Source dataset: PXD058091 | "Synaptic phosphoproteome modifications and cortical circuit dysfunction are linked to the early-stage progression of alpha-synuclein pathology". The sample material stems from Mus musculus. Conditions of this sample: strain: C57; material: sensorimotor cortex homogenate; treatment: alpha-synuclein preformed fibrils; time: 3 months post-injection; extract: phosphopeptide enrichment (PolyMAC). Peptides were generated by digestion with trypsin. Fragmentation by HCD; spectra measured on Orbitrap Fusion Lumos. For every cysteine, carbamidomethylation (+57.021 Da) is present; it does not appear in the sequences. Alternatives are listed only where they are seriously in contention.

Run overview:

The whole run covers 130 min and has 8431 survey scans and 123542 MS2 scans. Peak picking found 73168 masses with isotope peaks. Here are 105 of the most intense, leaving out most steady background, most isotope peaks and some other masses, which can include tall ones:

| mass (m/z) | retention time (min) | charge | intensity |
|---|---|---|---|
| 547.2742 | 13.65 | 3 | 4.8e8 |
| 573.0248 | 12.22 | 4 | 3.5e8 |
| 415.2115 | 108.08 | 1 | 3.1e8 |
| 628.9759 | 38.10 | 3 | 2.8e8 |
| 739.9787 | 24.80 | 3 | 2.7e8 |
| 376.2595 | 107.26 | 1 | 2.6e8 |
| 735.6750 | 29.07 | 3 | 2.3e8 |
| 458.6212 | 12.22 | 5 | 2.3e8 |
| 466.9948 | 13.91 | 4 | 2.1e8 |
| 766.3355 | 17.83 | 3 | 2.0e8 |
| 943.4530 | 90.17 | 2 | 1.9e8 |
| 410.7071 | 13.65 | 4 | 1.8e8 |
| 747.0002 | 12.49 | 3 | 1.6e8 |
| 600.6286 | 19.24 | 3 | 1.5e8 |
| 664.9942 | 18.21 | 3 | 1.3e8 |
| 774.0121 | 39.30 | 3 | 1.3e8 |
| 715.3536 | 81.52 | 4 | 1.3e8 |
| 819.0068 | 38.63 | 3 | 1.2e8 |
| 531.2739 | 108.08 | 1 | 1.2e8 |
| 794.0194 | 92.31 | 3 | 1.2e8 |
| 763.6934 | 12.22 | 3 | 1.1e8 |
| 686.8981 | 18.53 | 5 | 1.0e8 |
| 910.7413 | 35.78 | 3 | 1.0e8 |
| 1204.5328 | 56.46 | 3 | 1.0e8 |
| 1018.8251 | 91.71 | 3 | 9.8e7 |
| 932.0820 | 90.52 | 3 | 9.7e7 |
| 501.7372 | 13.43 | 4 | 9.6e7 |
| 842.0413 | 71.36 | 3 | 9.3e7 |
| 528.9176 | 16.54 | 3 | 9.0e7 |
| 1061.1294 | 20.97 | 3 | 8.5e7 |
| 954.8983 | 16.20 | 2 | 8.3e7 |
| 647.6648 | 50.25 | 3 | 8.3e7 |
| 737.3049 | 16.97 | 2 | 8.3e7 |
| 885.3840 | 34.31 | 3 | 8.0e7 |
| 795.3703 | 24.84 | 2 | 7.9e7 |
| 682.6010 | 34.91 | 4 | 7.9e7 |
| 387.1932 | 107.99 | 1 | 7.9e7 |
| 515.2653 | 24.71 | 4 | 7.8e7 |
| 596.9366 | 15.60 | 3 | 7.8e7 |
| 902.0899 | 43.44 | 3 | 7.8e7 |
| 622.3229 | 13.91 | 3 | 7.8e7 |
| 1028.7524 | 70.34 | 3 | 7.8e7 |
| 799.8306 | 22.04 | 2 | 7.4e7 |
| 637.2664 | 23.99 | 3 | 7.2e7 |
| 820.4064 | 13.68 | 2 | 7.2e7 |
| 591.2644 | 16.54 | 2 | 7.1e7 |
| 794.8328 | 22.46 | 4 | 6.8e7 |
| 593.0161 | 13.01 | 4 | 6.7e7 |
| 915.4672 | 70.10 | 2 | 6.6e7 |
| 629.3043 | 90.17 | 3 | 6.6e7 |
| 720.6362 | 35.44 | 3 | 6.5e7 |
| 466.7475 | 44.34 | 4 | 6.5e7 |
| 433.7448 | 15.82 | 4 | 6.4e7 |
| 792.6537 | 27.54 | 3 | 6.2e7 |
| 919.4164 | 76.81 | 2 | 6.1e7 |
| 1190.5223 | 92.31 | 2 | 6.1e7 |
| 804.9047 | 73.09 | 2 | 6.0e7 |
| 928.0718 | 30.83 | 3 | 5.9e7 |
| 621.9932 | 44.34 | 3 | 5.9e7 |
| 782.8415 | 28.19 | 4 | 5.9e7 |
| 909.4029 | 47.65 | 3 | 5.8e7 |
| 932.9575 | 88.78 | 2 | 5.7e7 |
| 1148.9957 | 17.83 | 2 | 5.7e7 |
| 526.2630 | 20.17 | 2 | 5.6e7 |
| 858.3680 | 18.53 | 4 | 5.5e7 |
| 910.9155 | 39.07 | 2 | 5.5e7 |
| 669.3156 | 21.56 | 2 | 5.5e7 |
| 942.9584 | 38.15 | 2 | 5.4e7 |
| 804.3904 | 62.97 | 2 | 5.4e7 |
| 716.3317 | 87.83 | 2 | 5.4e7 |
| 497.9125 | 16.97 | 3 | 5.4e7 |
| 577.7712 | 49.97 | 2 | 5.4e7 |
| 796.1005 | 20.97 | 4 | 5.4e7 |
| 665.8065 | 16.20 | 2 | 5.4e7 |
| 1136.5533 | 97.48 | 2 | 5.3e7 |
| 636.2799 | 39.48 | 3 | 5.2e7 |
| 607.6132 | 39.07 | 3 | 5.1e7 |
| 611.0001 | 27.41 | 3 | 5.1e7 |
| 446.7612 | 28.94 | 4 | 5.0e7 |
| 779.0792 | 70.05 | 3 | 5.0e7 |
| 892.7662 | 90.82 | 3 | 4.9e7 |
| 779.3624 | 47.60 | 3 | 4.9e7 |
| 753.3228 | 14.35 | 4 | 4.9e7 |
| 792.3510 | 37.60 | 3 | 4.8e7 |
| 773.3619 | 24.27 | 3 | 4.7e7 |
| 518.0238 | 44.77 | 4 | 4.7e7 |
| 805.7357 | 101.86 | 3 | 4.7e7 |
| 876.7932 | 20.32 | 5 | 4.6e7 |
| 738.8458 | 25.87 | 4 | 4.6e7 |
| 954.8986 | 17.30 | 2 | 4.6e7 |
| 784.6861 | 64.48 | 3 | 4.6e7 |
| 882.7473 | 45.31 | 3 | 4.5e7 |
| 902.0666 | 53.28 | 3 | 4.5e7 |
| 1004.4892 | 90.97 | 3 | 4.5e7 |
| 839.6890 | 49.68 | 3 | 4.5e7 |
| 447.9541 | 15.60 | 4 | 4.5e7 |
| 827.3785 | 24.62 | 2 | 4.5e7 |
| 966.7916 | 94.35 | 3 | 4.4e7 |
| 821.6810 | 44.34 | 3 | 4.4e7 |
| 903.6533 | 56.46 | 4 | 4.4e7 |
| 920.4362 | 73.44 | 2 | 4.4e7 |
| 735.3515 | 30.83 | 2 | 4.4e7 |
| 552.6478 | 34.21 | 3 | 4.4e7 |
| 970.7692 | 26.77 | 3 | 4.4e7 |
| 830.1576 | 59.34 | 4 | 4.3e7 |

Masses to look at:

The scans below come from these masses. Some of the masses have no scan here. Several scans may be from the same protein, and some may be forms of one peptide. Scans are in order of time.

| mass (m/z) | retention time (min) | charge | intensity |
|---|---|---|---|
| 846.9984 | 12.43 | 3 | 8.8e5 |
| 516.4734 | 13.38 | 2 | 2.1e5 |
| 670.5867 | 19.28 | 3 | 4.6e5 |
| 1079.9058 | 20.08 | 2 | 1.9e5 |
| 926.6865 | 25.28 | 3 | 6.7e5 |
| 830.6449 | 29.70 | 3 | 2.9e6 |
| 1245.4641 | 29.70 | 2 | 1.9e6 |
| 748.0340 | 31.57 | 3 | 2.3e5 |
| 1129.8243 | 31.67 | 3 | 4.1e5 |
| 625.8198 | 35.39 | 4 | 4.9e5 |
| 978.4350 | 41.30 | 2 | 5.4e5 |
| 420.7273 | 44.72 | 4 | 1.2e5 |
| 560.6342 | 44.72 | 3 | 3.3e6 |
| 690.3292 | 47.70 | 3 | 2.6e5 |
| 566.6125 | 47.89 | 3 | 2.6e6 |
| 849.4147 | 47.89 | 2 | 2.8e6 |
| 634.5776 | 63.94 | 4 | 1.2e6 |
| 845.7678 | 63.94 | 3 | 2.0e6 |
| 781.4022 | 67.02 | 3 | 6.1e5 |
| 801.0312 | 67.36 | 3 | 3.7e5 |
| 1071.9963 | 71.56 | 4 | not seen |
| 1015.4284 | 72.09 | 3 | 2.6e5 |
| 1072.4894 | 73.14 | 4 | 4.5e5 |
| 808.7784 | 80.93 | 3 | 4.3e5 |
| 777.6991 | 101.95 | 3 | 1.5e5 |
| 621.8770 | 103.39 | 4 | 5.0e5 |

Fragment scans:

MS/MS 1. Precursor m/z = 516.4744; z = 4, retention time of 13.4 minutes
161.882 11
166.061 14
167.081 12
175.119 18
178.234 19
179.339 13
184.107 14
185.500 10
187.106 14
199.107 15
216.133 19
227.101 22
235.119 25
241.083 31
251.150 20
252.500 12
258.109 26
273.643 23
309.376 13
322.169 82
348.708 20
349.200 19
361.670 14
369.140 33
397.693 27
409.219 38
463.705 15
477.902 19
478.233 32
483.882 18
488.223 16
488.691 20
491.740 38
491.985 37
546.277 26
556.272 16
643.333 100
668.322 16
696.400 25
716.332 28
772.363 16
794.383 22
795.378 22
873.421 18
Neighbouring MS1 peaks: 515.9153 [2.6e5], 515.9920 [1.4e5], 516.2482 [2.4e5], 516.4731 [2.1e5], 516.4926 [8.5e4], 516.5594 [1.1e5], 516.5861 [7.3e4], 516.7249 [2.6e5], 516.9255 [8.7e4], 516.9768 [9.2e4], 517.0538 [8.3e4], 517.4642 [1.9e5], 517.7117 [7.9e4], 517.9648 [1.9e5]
Interpreted peaks:
175.12  y1
409.22  y3
546.28  y4
273.64  y4²⁺
643.33  y5
322.17  y5²⁺
873.42  y7
251.15  b2
Best match: IHRDSGDNS[Phospho]QTEPHSFR
Match probability: 45%
Lower-ranked matches: IHRDS[Phospho]GDNSQTEPHSFR (40%)
The peaks do not settle the modification site.

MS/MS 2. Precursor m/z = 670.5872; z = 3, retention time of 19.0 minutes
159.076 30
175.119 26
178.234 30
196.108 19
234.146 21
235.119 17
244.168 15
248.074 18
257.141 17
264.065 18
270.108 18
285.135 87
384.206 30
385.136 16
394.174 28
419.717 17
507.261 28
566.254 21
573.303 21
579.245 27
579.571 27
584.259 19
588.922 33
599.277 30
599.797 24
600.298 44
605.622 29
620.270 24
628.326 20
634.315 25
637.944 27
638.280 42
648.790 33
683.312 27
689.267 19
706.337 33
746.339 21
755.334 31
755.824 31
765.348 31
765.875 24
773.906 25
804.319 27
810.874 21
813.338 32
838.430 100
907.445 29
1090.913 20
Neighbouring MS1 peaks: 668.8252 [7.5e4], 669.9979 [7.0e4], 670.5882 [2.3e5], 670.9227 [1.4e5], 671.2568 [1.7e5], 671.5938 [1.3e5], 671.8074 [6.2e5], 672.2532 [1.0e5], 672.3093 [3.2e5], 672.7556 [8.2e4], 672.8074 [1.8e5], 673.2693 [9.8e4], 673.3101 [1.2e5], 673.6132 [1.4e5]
Interpreted peaks:
234.15  y2
394.17  y3
507.26  y4
838.43  y7
419.72  y7²⁺
620.27  y10²⁺
804.32  y14²⁺
159.08  b2
907.45  y8-H3PO4
755.33  y14-H3PO4²⁺
270.11  b3-H2O
385.14  b4-H2O
Best match: GTEDGSGS[Phospho]PHS[Phospho]PPHLCSK
Match probability: 75%
Lower-ranked matches: GTEDGS[Phospho]GSPHS[Phospho]PPHLCSK (15%)
The peaks do not settle the modification site.

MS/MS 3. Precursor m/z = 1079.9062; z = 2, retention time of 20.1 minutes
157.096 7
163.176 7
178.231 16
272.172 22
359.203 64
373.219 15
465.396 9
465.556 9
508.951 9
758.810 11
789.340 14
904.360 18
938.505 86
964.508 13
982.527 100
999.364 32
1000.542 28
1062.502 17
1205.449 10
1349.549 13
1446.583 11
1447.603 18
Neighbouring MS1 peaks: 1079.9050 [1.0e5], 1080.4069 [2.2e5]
Interpreted peaks:
359.20  y3
789.34  y7
904.36  y8
1349.55  y13
1446.58  y14
999.36  y19-NH3²⁺
Best match: GSEGSQS[Phospho]PGSSVDDAEDDPSR
Match probability: 65%
Lower-ranked matches: GSEGS[Phospho]QSPGSSVDDAEDDPSR (10%); GS[Phospho]EGSQSPGSSVDDAEDDPSR (5%); another sequence or form (20%)
The peaks do not settle the modification site.

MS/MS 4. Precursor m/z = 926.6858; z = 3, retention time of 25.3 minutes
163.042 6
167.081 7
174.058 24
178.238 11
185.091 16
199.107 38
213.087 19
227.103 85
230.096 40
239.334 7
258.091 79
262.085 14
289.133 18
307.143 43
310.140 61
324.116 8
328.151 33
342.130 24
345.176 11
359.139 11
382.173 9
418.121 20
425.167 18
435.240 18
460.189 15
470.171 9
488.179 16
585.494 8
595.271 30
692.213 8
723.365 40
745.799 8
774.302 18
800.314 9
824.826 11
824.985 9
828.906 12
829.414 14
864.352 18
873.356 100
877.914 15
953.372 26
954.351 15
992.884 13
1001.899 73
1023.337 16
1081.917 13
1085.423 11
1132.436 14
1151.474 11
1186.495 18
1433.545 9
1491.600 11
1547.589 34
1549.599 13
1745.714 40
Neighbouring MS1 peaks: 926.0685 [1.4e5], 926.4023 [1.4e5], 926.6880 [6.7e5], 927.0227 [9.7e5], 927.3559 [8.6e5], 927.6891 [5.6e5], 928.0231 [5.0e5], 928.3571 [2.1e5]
Interpreted peaks:
307.14  y2
435.24  y3
595.27  y4
723.37  y5
1186.50  y9
1433.55  y11
745.80  y12²⁺
1547.59  y13
774.30  y13²⁺
824.83  y14²⁺
1745.71  y15
873.36  y15²⁺
953.37  y16²⁺
1001.90  y17²⁺
1081.92  y18²⁺
1132.44  y19²⁺
174.06  b1
289.13  y2-H2O
864.35  y15-H2O²⁺
992.88  y17-H2O²⁺
185.09  int(DP-CO)
199.11  int(PT)
213.09  int(DP)
227.10  int(PE)
230.10  int(CP-CO)
258.09  int(CP)
262.09  int(TC)
310.14  int(PET-H2O)
324.12  int(DPE-H2O)
328.15  int(PET)
342.13  int(DPE)
359.14  int(TCP)
418.12  int(CPC)
488.18  int(PETC)
Best match: [Acetyl]-MDPETCPCPTGGSCTCSDKCKCK
Match probability: 99%

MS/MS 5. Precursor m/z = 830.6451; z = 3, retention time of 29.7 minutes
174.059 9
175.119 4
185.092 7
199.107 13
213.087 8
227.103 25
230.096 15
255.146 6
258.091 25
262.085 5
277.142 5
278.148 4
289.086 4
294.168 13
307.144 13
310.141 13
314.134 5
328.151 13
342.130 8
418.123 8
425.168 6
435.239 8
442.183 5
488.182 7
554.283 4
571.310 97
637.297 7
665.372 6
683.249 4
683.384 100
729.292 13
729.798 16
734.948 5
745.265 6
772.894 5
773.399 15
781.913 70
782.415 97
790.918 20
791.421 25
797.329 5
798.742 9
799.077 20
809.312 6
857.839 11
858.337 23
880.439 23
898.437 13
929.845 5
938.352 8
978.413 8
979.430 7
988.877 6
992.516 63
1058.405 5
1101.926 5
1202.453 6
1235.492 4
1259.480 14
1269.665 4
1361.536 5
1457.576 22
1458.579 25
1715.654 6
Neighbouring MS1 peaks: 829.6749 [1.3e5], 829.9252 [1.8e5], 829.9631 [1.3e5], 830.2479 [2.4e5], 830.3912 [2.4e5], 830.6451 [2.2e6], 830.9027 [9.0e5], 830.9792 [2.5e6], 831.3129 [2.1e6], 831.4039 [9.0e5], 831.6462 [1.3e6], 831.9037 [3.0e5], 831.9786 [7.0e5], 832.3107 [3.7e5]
Against scan 4, the neutral mass is about 288.12 Da lighter. Shared peaks include that scan's b1, y2 and y3. Moved by the same mass, divided by the ion's charge: that scan's y13 to 1259.48 (y11 here), y15 to 1457.58 (y13 here), y15²⁺ to 729.29 (y13²⁺ here), y16²⁺ to 809.31 (y14²⁺ here), y17²⁺ to 857.84 (y15²⁺ here).
Interpreted peaks:
307.14  y2
435.24  y3
637.30  y5
797.33  y6
1058.41  y8
1202.45  y10
1259.48  y11
1457.58  y13
729.29  y13²⁺
809.31  y14²⁺
857.84  y15²⁺
174.06  b1
289.09  b2
729.80  y13²⁺ isotope
1458.58  y13 isotope
Best match: [Acetyl]-MDPETCPCPTGGSCTCSDKCK
Match probability: 90%

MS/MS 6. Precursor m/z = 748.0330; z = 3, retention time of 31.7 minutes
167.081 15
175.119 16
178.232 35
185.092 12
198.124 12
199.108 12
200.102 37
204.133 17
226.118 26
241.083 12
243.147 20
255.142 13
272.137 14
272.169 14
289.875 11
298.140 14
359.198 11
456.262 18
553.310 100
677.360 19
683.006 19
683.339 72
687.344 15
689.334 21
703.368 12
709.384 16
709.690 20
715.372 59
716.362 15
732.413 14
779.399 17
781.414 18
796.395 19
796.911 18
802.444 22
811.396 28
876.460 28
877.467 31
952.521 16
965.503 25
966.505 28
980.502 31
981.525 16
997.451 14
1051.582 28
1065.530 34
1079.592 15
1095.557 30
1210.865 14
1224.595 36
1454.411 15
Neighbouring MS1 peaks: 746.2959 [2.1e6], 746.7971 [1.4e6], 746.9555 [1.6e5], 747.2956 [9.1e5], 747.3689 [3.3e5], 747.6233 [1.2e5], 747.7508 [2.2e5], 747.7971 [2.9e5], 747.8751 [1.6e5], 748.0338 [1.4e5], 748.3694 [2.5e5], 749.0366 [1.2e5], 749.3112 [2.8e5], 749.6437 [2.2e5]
Interpreted peaks:
175.12  y1
359.20  y3
456.26  y4
553.31  y5
811.40  y7
709.69  y19³⁺
272.14  b2
683.34  b6
980.50  b9
1079.59  b10
716.36  b13²⁺
1065.53  y10-H3PO4
226.12  b4-NH3²⁺
796.40  b15-H3PO4²⁺
952.52  a9
715.37  p-H3PO4³⁺
Best match: DRPVSQPSLVGS[Phospho]KEEPPPSR
Match probability: 90%

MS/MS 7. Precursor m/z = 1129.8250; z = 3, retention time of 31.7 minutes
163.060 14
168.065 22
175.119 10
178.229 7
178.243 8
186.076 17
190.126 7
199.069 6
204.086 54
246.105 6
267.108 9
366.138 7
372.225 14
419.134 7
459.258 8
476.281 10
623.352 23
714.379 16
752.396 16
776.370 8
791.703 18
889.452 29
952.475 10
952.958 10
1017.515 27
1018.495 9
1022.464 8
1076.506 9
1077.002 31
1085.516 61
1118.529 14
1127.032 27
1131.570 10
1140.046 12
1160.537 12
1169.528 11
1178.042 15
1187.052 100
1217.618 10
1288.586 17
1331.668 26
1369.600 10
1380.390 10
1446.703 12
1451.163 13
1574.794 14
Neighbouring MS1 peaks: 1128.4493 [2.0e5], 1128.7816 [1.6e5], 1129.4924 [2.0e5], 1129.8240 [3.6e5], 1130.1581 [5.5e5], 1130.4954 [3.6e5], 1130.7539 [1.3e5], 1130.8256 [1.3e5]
Interpreted peaks:
175.12  y1
476.28  y4
623.35  y5
752.40  y6
889.45  y7
1017.52  y8
1217.62  y10
1331.67  y11
1446.70  y12
1574.79  y13
952.48  y16²⁺
267.11  b2
372.23  y3-NH3
459.26  y4-NH3
168.07  HexNAc-2H2O
186.08  HexNAc-H2O
204.09  HexNAc
366.14  HexHexNAc
791.70  Y1³⁺
1085.52  Y0²⁺
1187.05  Y1²⁺
1288.59  Y2²⁺
Best match: HEN[Glycan:HexNAc2Hex5]NTKDNSIQHEFSLTR isolated at M+1
Match probability: 90%

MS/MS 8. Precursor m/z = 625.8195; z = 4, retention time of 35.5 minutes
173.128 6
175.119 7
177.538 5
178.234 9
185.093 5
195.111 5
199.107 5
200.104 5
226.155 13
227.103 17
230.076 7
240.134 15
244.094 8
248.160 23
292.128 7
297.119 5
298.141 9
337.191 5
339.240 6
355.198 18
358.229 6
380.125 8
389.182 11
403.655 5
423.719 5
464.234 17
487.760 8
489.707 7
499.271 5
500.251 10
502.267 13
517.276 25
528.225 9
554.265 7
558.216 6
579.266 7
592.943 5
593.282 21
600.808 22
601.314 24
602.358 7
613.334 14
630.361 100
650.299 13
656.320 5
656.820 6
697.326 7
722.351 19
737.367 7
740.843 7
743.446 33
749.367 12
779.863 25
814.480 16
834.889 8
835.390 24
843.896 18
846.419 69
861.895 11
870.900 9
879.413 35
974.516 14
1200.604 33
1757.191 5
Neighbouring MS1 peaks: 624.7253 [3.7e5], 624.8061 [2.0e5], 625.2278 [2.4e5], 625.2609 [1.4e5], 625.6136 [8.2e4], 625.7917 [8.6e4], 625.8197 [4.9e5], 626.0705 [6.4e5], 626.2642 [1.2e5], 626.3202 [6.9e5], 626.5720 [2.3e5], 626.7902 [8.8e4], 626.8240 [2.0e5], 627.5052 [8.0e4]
Interpreted peaks:
248.16  y2
464.23  y4
579.27  y5
650.30  y6
749.37  y7
846.42  y8
423.72  y8²⁺
974.52  y9
487.76  y9²⁺
1200.60  y11
600.81  y11²⁺
722.35  y13²⁺
779.86  y14²⁺
843.90  y15²⁺
879.41  y16²⁺
226.16  b2
195.11  b3²⁺
517.28  b4
630.36  b5
743.45  b6
814.48  b7
656.32  y12-H2O²⁺
656.82  y12-NH3²⁺
834.89  y15-H2O²⁺
870.90  y16-NH3²⁺
499.27  b4-H2O
500.25  b4-NH3
613.33  b5-NH3
199.11  int(EP-CO)
200.10  int(AQ)
227.10  int(EP)
230.08  int(DN)
244.09  int(QD)
292.13  int(YQ)
355.20  int(PEK)
389.18  int(PYQ)
502.27  int(PYQL)
601.31  y11²⁺ isotope
Best match: KPYQLIAQDNEPEKPVADSETK
Match probability: 99%

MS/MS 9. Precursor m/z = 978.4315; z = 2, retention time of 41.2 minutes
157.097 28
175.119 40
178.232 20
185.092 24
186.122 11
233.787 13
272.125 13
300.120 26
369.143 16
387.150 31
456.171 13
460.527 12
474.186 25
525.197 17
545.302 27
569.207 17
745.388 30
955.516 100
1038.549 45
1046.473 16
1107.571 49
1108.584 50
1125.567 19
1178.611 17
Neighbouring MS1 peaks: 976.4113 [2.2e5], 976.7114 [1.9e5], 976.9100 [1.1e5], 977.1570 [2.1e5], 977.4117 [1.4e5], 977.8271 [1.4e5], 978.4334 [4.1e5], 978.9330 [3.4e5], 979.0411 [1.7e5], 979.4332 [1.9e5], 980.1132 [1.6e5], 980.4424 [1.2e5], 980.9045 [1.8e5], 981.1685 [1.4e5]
Interpreted peaks:
175.12  y1
545.30  y4
745.39  y6
955.52  y8
185.09  b2
272.13  b3
387.15  b4
474.19  b5
1038.55  y9-H3PO4
369.14  b4-H2O
456.17  b5-H2O
157.10  a2
300.12  int(PSD)
Best match: SPSDSSTAST[Phospho]PIAEQIER
Match probability: 75%
Lower-ranked matches: SPSDSSTAS[Phospho]TPIAEQIER (10%); SPSDSST[Phospho]ASTPIAEQIER (10%)
The peaks do not settle the modification site.

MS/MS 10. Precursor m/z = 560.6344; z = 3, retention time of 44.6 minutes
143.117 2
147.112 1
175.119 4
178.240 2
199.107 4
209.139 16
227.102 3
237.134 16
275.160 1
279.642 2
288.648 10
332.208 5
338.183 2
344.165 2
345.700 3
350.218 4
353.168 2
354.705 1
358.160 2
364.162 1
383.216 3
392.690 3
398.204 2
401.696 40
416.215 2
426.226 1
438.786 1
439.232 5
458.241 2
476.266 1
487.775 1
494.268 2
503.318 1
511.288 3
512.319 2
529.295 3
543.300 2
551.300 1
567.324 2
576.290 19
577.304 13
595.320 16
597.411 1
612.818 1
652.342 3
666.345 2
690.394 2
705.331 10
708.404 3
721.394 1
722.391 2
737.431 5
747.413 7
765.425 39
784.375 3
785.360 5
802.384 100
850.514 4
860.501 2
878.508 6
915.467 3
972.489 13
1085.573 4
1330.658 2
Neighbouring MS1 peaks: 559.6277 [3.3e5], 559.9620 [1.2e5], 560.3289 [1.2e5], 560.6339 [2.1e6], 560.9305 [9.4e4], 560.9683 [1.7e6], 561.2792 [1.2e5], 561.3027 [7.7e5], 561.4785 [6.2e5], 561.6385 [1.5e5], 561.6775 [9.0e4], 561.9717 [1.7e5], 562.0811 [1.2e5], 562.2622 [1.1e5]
Interpreted peaks:
175.12  y1
338.18  y2
439.23  y3
576.29  y4
288.65  y4²⁺
705.33  y5
353.17  y5²⁺
802.38  y6
401.70  y6²⁺
915.47  y7
458.24  y7²⁺
972.49  y8
1085.57  y9
237.13  b2
350.22  b3
494.27  b5
595.32  b6
708.40  b7
354.71  b7²⁺
765.43  b8
383.22  b8²⁺
878.51  b9
279.64  y4-H2O²⁺
344.17  y5-H2O²⁺
784.38  y6-H2O
785.36  y6-NH3
392.69  y6-H2O²⁺
332.21  b3-H2O
476.27  b5-H2O
577.30  b6-H2O
690.39  b7-H2O
345.70  b7-H2O²⁺
747.41  b8-H2O
860.50  b9-H2O
209.14  a2
567.32  a6
737.43  a8
850.51  a9
199.11  int(PE-CO)
227.10  int(PE)
364.16  int(PEH)
Best match: HVLSGTLGIPEHTYR
Match probability: 99%

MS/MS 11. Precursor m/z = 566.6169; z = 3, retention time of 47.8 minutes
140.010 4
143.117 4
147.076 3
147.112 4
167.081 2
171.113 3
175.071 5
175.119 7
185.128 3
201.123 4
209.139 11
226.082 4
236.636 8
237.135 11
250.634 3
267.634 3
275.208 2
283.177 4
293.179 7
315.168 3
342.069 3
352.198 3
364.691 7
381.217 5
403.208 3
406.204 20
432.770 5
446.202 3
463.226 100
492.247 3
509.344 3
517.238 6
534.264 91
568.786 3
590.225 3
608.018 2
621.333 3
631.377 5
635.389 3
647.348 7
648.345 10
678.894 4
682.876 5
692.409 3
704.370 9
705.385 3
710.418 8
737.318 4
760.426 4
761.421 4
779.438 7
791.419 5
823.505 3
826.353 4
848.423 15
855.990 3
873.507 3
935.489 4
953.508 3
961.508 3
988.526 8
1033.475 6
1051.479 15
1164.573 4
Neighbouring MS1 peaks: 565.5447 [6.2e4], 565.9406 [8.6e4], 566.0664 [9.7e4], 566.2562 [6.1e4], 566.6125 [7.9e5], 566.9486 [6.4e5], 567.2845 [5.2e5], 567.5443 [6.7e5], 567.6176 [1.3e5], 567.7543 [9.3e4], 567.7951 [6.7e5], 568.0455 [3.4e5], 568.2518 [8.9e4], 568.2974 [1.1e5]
Interpreted peaks:
175.12  y1
406.20  y4
463.23  y5
534.26  y6
267.63  y6²⁺
647.35  y7
704.37  y8
848.42  y10
961.51  y11
175.07  b2
342.07  b3
737.32  b7
1051.48  b11
1164.57  b12
446.20  y5-NH3
517.24  y6-NH3
315.17  y7-H2O²⁺
953.51  b11-H3PO4
1033.48  b11-H2O
147.08  a2
143.12  int(LG-CO)
171.11  int(LG)
185.13  int(LA)
283.18  int(PGK)
509.34  int(PGKLL)
Best match: SSS[Phospho]PGKLLGSGLAGGSSR
Match probability: 85%
Lower-ranked matches: another sequence or form (15%)

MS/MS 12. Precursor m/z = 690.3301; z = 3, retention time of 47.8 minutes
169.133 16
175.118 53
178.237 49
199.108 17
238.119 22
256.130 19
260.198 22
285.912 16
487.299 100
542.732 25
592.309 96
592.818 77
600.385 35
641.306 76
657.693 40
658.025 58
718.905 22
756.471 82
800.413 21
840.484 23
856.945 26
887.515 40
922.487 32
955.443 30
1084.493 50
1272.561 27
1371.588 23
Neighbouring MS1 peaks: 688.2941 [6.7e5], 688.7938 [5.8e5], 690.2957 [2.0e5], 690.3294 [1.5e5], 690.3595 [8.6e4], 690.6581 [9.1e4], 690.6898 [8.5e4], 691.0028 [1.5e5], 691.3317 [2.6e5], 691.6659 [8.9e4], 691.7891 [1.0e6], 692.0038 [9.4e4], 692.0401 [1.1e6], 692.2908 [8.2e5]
Interpreted peaks:
175.12  y1
487.30  y4
600.39  y5
756.47  y7
887.52  y8
955.44  b9-H3PO4
1084.49  b10-H3PO4
1272.56  b12-H3PO4
Best match: RVT[Phospho]LDGDSEEMGVIPSKR
Match probability: 50%
Lower-ranked matches: RVTLDGDS[Phospho]EEMGVIPSKR (40%)
The peaks do not settle the modification site.

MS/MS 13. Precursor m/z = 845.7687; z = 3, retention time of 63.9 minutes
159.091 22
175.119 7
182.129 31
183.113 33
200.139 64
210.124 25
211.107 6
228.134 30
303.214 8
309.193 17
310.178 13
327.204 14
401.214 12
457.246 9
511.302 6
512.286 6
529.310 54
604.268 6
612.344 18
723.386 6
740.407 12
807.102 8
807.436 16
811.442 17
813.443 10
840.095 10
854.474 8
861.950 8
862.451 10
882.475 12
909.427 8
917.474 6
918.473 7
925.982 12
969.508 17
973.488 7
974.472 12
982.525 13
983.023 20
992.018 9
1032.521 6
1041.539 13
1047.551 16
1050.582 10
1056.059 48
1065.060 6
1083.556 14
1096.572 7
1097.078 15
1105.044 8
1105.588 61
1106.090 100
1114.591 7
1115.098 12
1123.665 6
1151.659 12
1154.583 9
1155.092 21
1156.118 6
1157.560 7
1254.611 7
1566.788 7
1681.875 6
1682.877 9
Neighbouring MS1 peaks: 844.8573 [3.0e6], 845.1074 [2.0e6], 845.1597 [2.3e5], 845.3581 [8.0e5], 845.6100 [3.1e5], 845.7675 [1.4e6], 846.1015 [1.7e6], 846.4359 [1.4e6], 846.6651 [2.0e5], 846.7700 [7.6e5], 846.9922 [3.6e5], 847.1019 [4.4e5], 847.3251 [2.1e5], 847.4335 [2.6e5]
Interpreted peaks:
303.21  y2
529.31  y4
909.43  y7
1105.04  y18²⁺
1154.58  y19²⁺
228.13  b2
327.20  b3
511.30  y4-H2O
512.29  y4-NH3
612.34  y5-H3PO4
740.41  y6-H3PO4
811.44  y7-H3PO4
882.48  y8-H3PO4
969.51  y9-H3PO4
1083.56  y10-H3PO4
1566.79  y14-H3PO4
861.95  y15-H3PO4²⁺
925.98  y16-H3PO4²⁺
982.53  y17-H3PO4²⁺
1056.06  y18-H3PO4²⁺
1105.59  y19-H3PO4²⁺
210.12  b2-H2O
211.11  b2-NH3
309.19  b3-H2O
310.18  b3-NH3
457.25  b4-NH3
1151.66  b10-NH3
200.14  a2
840.10  p-NH3³⁺
159.09  imm W
862.45  y15-H3PO4²⁺ isotope
983.02  y17-H3PO4²⁺ isotope
1106.09  y19-H3PO4²⁺ isotope
1155.09  y19²⁺ isotope
Best match: QVVFLQRPVTWNSAAQT[Phospho]PERK
Match probability: 99%

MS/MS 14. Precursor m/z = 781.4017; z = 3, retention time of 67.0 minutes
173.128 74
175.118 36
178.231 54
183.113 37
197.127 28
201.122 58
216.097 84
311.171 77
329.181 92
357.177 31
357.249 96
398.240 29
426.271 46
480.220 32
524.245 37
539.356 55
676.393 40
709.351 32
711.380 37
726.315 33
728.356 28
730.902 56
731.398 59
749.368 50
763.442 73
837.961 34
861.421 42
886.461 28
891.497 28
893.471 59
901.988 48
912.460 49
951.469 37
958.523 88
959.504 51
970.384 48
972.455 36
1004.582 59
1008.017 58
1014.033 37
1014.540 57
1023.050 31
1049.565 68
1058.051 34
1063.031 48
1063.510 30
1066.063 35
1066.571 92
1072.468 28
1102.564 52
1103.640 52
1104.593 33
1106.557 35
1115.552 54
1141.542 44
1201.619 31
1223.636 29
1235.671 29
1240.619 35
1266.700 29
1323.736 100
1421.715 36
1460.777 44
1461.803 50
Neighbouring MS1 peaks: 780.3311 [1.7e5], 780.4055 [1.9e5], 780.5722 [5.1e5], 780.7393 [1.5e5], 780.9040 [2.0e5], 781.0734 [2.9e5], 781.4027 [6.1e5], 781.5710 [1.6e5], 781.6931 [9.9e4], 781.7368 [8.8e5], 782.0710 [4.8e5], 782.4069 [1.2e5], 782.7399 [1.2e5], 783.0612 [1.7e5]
Interpreted peaks:
357.25  y3
524.25  y4
861.42  y7
1102.56  y9
1201.62  y10
1421.72  y12
201.12  b2
329.18  b3
1240.62  b11
426.27  y4-H3PO4
539.36  y5-H3PO4
763.44  y7-H3PO4
891.50  y8-H3PO4
972.46  y8-NH3
1004.58  y9-H3PO4
1103.64  y10-H3PO4
1266.70  y11-H3PO4
1323.74  y12-H3PO4
1460.78  y13-H3PO4
730.90  y13-H3PO4²⁺
901.99  y16-H3PO4²⁺
958.52  y17-H3PO4²⁺
1063.03  y18-NH3²⁺
1066.06  y19-H3PO4²⁺
183.11  b2-H2O
311.17  b3-H2O
1049.57  b19-H3PO4²⁺
173.13  a2
216.10  int(SQ)
357.18  int(IEN)
480.22  int(ENVH)
731.40  y13-H3PO4²⁺ isotope
Best match: LSQIENVHGYVLQSHIS[Phospho]PLK
Match probability: 99%

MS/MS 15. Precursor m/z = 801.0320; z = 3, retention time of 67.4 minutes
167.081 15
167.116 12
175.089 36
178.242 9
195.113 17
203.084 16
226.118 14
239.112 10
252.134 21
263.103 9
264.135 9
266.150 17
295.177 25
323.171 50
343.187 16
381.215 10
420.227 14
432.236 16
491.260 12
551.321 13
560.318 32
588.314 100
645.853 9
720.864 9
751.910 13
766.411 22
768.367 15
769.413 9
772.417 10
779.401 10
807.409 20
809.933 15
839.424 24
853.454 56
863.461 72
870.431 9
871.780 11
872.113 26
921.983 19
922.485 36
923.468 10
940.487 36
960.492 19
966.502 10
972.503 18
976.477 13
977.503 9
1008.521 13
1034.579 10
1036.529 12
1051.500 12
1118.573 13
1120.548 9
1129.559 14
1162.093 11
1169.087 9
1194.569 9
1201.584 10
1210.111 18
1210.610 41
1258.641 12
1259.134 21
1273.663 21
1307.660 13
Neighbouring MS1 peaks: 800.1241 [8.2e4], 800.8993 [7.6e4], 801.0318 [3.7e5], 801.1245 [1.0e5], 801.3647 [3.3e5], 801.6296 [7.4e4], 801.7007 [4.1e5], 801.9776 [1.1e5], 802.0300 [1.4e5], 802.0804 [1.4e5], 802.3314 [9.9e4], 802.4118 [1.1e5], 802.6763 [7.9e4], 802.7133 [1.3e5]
Interpreted peaks:
381.22  y3
551.32  y5
766.41  y7
863.46  y8
432.24  y8²⁺
203.08  b2
175.09  a2
768.37  p-H3PO4³⁺
Best match: AMFDYDKSKDS[Phospho]GLPSQGLSFK
Match probability: 45%
Lower-ranked matches: AMFDY[Phospho]DKSKDSGLPSQGLSFK (25%); AMFDYDKS[Phospho]KDSGLPSQGLSFK (20%)
The peaks do not settle the modification site.

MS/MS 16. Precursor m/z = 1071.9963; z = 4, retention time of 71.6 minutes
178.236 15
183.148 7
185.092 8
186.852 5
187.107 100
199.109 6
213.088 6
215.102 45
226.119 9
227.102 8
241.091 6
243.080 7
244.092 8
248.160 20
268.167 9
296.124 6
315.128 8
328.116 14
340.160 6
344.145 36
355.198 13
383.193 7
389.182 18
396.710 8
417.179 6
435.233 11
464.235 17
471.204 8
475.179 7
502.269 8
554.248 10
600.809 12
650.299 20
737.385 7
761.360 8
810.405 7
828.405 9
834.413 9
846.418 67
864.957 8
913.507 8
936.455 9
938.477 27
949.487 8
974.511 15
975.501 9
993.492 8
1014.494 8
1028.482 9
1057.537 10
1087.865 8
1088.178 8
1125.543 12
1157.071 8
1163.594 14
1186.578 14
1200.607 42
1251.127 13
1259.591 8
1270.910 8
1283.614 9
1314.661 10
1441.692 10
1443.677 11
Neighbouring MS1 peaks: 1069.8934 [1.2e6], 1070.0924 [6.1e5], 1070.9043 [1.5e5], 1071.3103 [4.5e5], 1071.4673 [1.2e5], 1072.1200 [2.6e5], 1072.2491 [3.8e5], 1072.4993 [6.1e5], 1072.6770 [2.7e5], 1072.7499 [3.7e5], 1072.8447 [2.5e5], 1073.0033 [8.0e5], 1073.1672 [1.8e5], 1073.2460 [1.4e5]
Compared with scan 8, the neutral mass is about 1784.71 Da heavier. Shared peaks include that scan's y2, y4, y6, y8, y9, y11 and y11²⁺.
Interpreted peaks:
248.16  y2
464.24  y4
650.30  y6
846.42  y8
974.51  y9
1200.61  y11
600.81  y11²⁺
1443.68  y13
1186.58  y21²⁺
1314.66  y23²⁺
1270.91  y33³⁺
215.10  b2
344.15  b3
475.18  b4
828.41  y8-H2O
187.11  a2
199.11  int(EP-CO)
227.10  int(EP)
244.09  int(EN)
268.17  int(PVA)
315.13  int(AQD)
355.20  int(PEK)
383.19  int(PVAD)
389.18  int(EMK)
417.18  int(VEMG)
Best match: DVEMGNS[Phospho]VIEENEMKKPYQLIAQDNEPEKPVADSETK
Match probability: 90%

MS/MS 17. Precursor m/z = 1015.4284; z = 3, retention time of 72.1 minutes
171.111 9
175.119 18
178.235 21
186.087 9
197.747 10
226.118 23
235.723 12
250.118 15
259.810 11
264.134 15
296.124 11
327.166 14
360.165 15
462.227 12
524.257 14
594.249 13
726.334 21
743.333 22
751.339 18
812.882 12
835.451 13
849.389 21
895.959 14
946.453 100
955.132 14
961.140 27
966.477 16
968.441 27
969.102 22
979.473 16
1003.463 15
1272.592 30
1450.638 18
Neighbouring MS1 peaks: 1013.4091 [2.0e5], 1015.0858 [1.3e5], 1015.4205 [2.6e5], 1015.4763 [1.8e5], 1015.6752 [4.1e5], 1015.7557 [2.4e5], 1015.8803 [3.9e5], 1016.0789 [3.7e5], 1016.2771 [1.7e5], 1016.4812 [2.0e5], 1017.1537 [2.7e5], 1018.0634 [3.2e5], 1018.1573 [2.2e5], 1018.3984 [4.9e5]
Interpreted peaks: none
Best match: not identified

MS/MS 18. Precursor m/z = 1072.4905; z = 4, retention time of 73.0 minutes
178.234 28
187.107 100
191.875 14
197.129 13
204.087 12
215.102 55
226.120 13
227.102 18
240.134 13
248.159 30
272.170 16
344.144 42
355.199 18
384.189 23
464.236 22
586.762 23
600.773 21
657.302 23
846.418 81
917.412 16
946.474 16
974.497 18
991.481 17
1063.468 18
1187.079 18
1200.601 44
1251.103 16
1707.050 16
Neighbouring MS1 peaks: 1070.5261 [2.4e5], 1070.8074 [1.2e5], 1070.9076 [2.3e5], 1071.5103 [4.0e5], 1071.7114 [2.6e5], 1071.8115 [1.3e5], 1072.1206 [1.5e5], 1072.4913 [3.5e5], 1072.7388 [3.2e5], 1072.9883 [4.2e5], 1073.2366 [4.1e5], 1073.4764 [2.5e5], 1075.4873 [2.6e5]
Interpreted peaks:
248.16  y2
464.24  y4
846.42  y8
1200.60  y11
215.10  b2
344.14  b3
1251.10  b22-H3PO4²⁺
187.11  a2
197.13  int(PV)
227.10  int(EP)
355.20  int(PEK)
Best match: DVEMGNS[Phospho]VIEENEMKKPYQLIAQDNEPEKPVADSETK isolated at M+2
Match probability: 20%
Lower-ranked matches: DVEMGNSVIEENEMKKPY[Phospho]QLIAQDN[Deamidated]EPEKPVADSETK isolated at M+1 (10%); DVEMGN[Deamidated]SVIEENEMKKPY[Phospho]QLIAQDNEPEKPVADSETK isolated at M+1 (10%); DVEMGNSVIEEN[Deamidated]EMKKPY[Phospho]QLIAQDNEPEKPVADSETK isolated at M+1 (10%); another sequence or form (50%)

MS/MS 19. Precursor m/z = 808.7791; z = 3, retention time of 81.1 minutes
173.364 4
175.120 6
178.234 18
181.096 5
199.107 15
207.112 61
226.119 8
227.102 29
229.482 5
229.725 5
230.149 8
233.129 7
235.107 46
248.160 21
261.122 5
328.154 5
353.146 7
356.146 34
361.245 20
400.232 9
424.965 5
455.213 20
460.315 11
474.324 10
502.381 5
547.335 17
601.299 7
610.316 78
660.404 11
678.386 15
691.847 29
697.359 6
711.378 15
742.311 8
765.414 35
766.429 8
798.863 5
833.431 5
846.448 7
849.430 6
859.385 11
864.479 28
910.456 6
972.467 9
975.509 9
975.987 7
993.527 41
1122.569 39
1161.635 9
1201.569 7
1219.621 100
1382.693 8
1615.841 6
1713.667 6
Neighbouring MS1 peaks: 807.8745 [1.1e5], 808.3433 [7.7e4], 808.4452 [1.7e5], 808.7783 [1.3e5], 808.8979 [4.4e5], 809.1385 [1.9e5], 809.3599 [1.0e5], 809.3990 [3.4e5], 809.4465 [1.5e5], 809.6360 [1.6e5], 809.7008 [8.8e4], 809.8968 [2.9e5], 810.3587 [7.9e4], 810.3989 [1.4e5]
Interpreted peaks:
248.16  y2
361.25  y3
1219.62  b11
610.32  b11²⁺
975.51  b17²⁺
230.15  y2-H2O
601.30  b11-H2O²⁺
Best match: LFQGQRAAM[Oxidation]LSLLRYNANLTK
Match probability: 55%
Lower-ranked matches: another sequence or form (45%)

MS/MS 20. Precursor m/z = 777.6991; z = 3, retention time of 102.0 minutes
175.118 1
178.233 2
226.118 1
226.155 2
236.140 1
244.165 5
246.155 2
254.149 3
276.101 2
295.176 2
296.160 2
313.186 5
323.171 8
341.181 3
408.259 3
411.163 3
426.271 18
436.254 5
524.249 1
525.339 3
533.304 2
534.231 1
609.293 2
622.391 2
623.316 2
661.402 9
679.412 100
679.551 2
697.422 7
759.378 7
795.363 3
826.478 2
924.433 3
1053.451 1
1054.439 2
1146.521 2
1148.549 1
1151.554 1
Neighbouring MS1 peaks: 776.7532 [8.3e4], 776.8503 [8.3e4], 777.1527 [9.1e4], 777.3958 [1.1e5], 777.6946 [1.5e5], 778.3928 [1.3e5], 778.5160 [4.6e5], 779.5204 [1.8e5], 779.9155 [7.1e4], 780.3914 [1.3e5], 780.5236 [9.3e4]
Interpreted peaks:
175.12  y1
323.17  y5²⁺
924.43  y18²⁺
226.12  b2
Best match: QPEEPCAPSAPGGPDVPERGQR
Match probability: 60%
Lower-ranked matches: another sequence or form (40%)

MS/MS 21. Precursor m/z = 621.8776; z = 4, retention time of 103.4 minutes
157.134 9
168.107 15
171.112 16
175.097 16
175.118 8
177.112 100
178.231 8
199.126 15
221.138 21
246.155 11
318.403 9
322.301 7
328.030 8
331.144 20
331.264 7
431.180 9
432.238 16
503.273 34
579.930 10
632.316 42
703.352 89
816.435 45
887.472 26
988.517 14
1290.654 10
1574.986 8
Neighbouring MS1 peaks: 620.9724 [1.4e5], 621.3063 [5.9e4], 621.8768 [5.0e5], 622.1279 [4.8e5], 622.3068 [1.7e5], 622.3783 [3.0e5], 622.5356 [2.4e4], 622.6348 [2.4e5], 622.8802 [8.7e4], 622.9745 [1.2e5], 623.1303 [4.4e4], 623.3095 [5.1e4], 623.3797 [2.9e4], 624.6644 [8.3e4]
Interpreted peaks: none
Best match: unassigned
Several fragments fit a peptide of similar m/z: AVCMLSNTTAIAEAWAR [z=3] - b2 171.11, y1 175.12, y2 246.16, b3 331.14, y3 432.24, y4 503.27, y5 632.32, y6 703.35, y7 816.44, y8 887.47, y9 988.52

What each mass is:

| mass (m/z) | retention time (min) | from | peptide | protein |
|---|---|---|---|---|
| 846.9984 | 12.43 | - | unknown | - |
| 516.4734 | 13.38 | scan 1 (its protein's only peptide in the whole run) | IHRDSGDNS[Phospho]QTEPHSFR (site uncertain) | Pde8b (rests on one peptide) |
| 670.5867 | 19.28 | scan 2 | GTEDGSGS[Phospho]PHS[Phospho]PPHLCSK (site uncertain) | Wnk1 |
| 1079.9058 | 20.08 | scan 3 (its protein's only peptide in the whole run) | GSEGSQS[Phospho]PGSSVDDAEDDPSR (site uncertain) | Zfpm1 (rests on one peptide) |
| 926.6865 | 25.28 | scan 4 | [Acetyl]-MDPETCPCPTGGSCTCSDKCKCK | Mt3 |
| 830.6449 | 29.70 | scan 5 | [Acetyl]-MDPETCPCPTGGSCTCSDKCK | Mt3 |
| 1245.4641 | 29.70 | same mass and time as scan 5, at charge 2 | [Acetyl]-MDPETCPCPTGGSCTCSDKCK | Mt3 |
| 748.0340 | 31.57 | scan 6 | DRPVSQPSLVGS[Phospho]KEEPPPSR | Wnk1 |
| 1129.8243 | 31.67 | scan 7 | HEN[Glycan:HexNAc2Hex5]NTKDNSIQHEFSLTR isolated at M+1 | Thy1 |
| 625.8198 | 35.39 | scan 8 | KPYQLIAQDNEPEKPVADSETK | Slc1a3 |
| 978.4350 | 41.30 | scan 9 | SPSDSSTAST[Phospho]PIAEQIER (site uncertain) | Dbn1 |
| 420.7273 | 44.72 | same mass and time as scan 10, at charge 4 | HVLSGTLGIPEHTYR | Thy1 |
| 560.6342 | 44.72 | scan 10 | HVLSGTLGIPEHTYR | Thy1 |
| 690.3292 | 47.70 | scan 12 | RVT[Phospho]LDGDSEEMGVIPSKR (site uncertain) | Dlg2 |
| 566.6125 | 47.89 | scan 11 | SSS[Phospho]PGKLLGSGLAGGSSR | Clasp1 |
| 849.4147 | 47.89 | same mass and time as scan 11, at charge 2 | SSS[Phospho]PGKLLGSGLAGGSSR | Clasp1 |
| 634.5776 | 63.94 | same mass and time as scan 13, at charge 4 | QVVFLQRPVTWNSAAQT[Phospho]PERK | Rftn2 |
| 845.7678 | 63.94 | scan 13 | QVVFLQRPVTWNSAAQT[Phospho]PERK | Rftn2 |
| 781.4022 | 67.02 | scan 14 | LSQIENVHGYVLQSHIS[Phospho]PLK | Dlg2 |
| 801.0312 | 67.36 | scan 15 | AMFDYDKSKDS[Phospho]GLPSQGLSFK (site uncertain) | Dlg2 |
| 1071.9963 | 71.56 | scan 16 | DVEMGNS[Phospho]VIEENEMKKPYQLIAQDNEPEKPVADSETK | Slc1a3 |
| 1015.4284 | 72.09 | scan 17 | unknown | - |
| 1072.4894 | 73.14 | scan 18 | DVEMGNS[Phospho]VIEENEMKKPYQLIAQDNEPEKPVADSETK isolated at M+2 (only a guess) | Slc1a3, if the peptide is right |
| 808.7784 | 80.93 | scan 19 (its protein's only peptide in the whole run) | LFQGQRAAM[Oxidation]LSLLRYNANLTK (uncertain) | Chuk, if the peptide is right (rests on one peptide) |
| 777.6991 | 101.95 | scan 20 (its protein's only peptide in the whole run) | QPEEPCAPSAPGGPDVPERGQR (uncertain) | Esyt3, if the peptide is right (rests on one peptide) |
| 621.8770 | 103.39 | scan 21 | unknown | - |

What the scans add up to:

- Scans 2 and 6: 2 peptides of Serine/threonine-protein kinase WNK1 (Wnk1, P83741). These scans cover residues 161-180 and 2017-2034 of its 2377 residues.
- Scans 4 and 5: 2 peptides of Metallothionein-3 (Mt3, P28184). These scans cover residues 1-23 of its 68 residues.
- Scans 7 and 10: 2 peptides of Thy-1 membrane glycoprotein (Thy1, P01831). These scans cover residues 40-57 and 62-76 of its 162 residues.
- Scans 8 and 16: 2 peptides of Excitatory amino acid transporter 1 (Slc1a3, P56564). These scans cover residues 506-542 of its 543 residues. Scan 18 may belong here too.
- Scans 12, 14 and 15: 3 peptides of Disks large homolog 2 (Dlg2, Q91XM9). These scans cover residues 49-68, 543-563 and 583-600 of its 852 residues.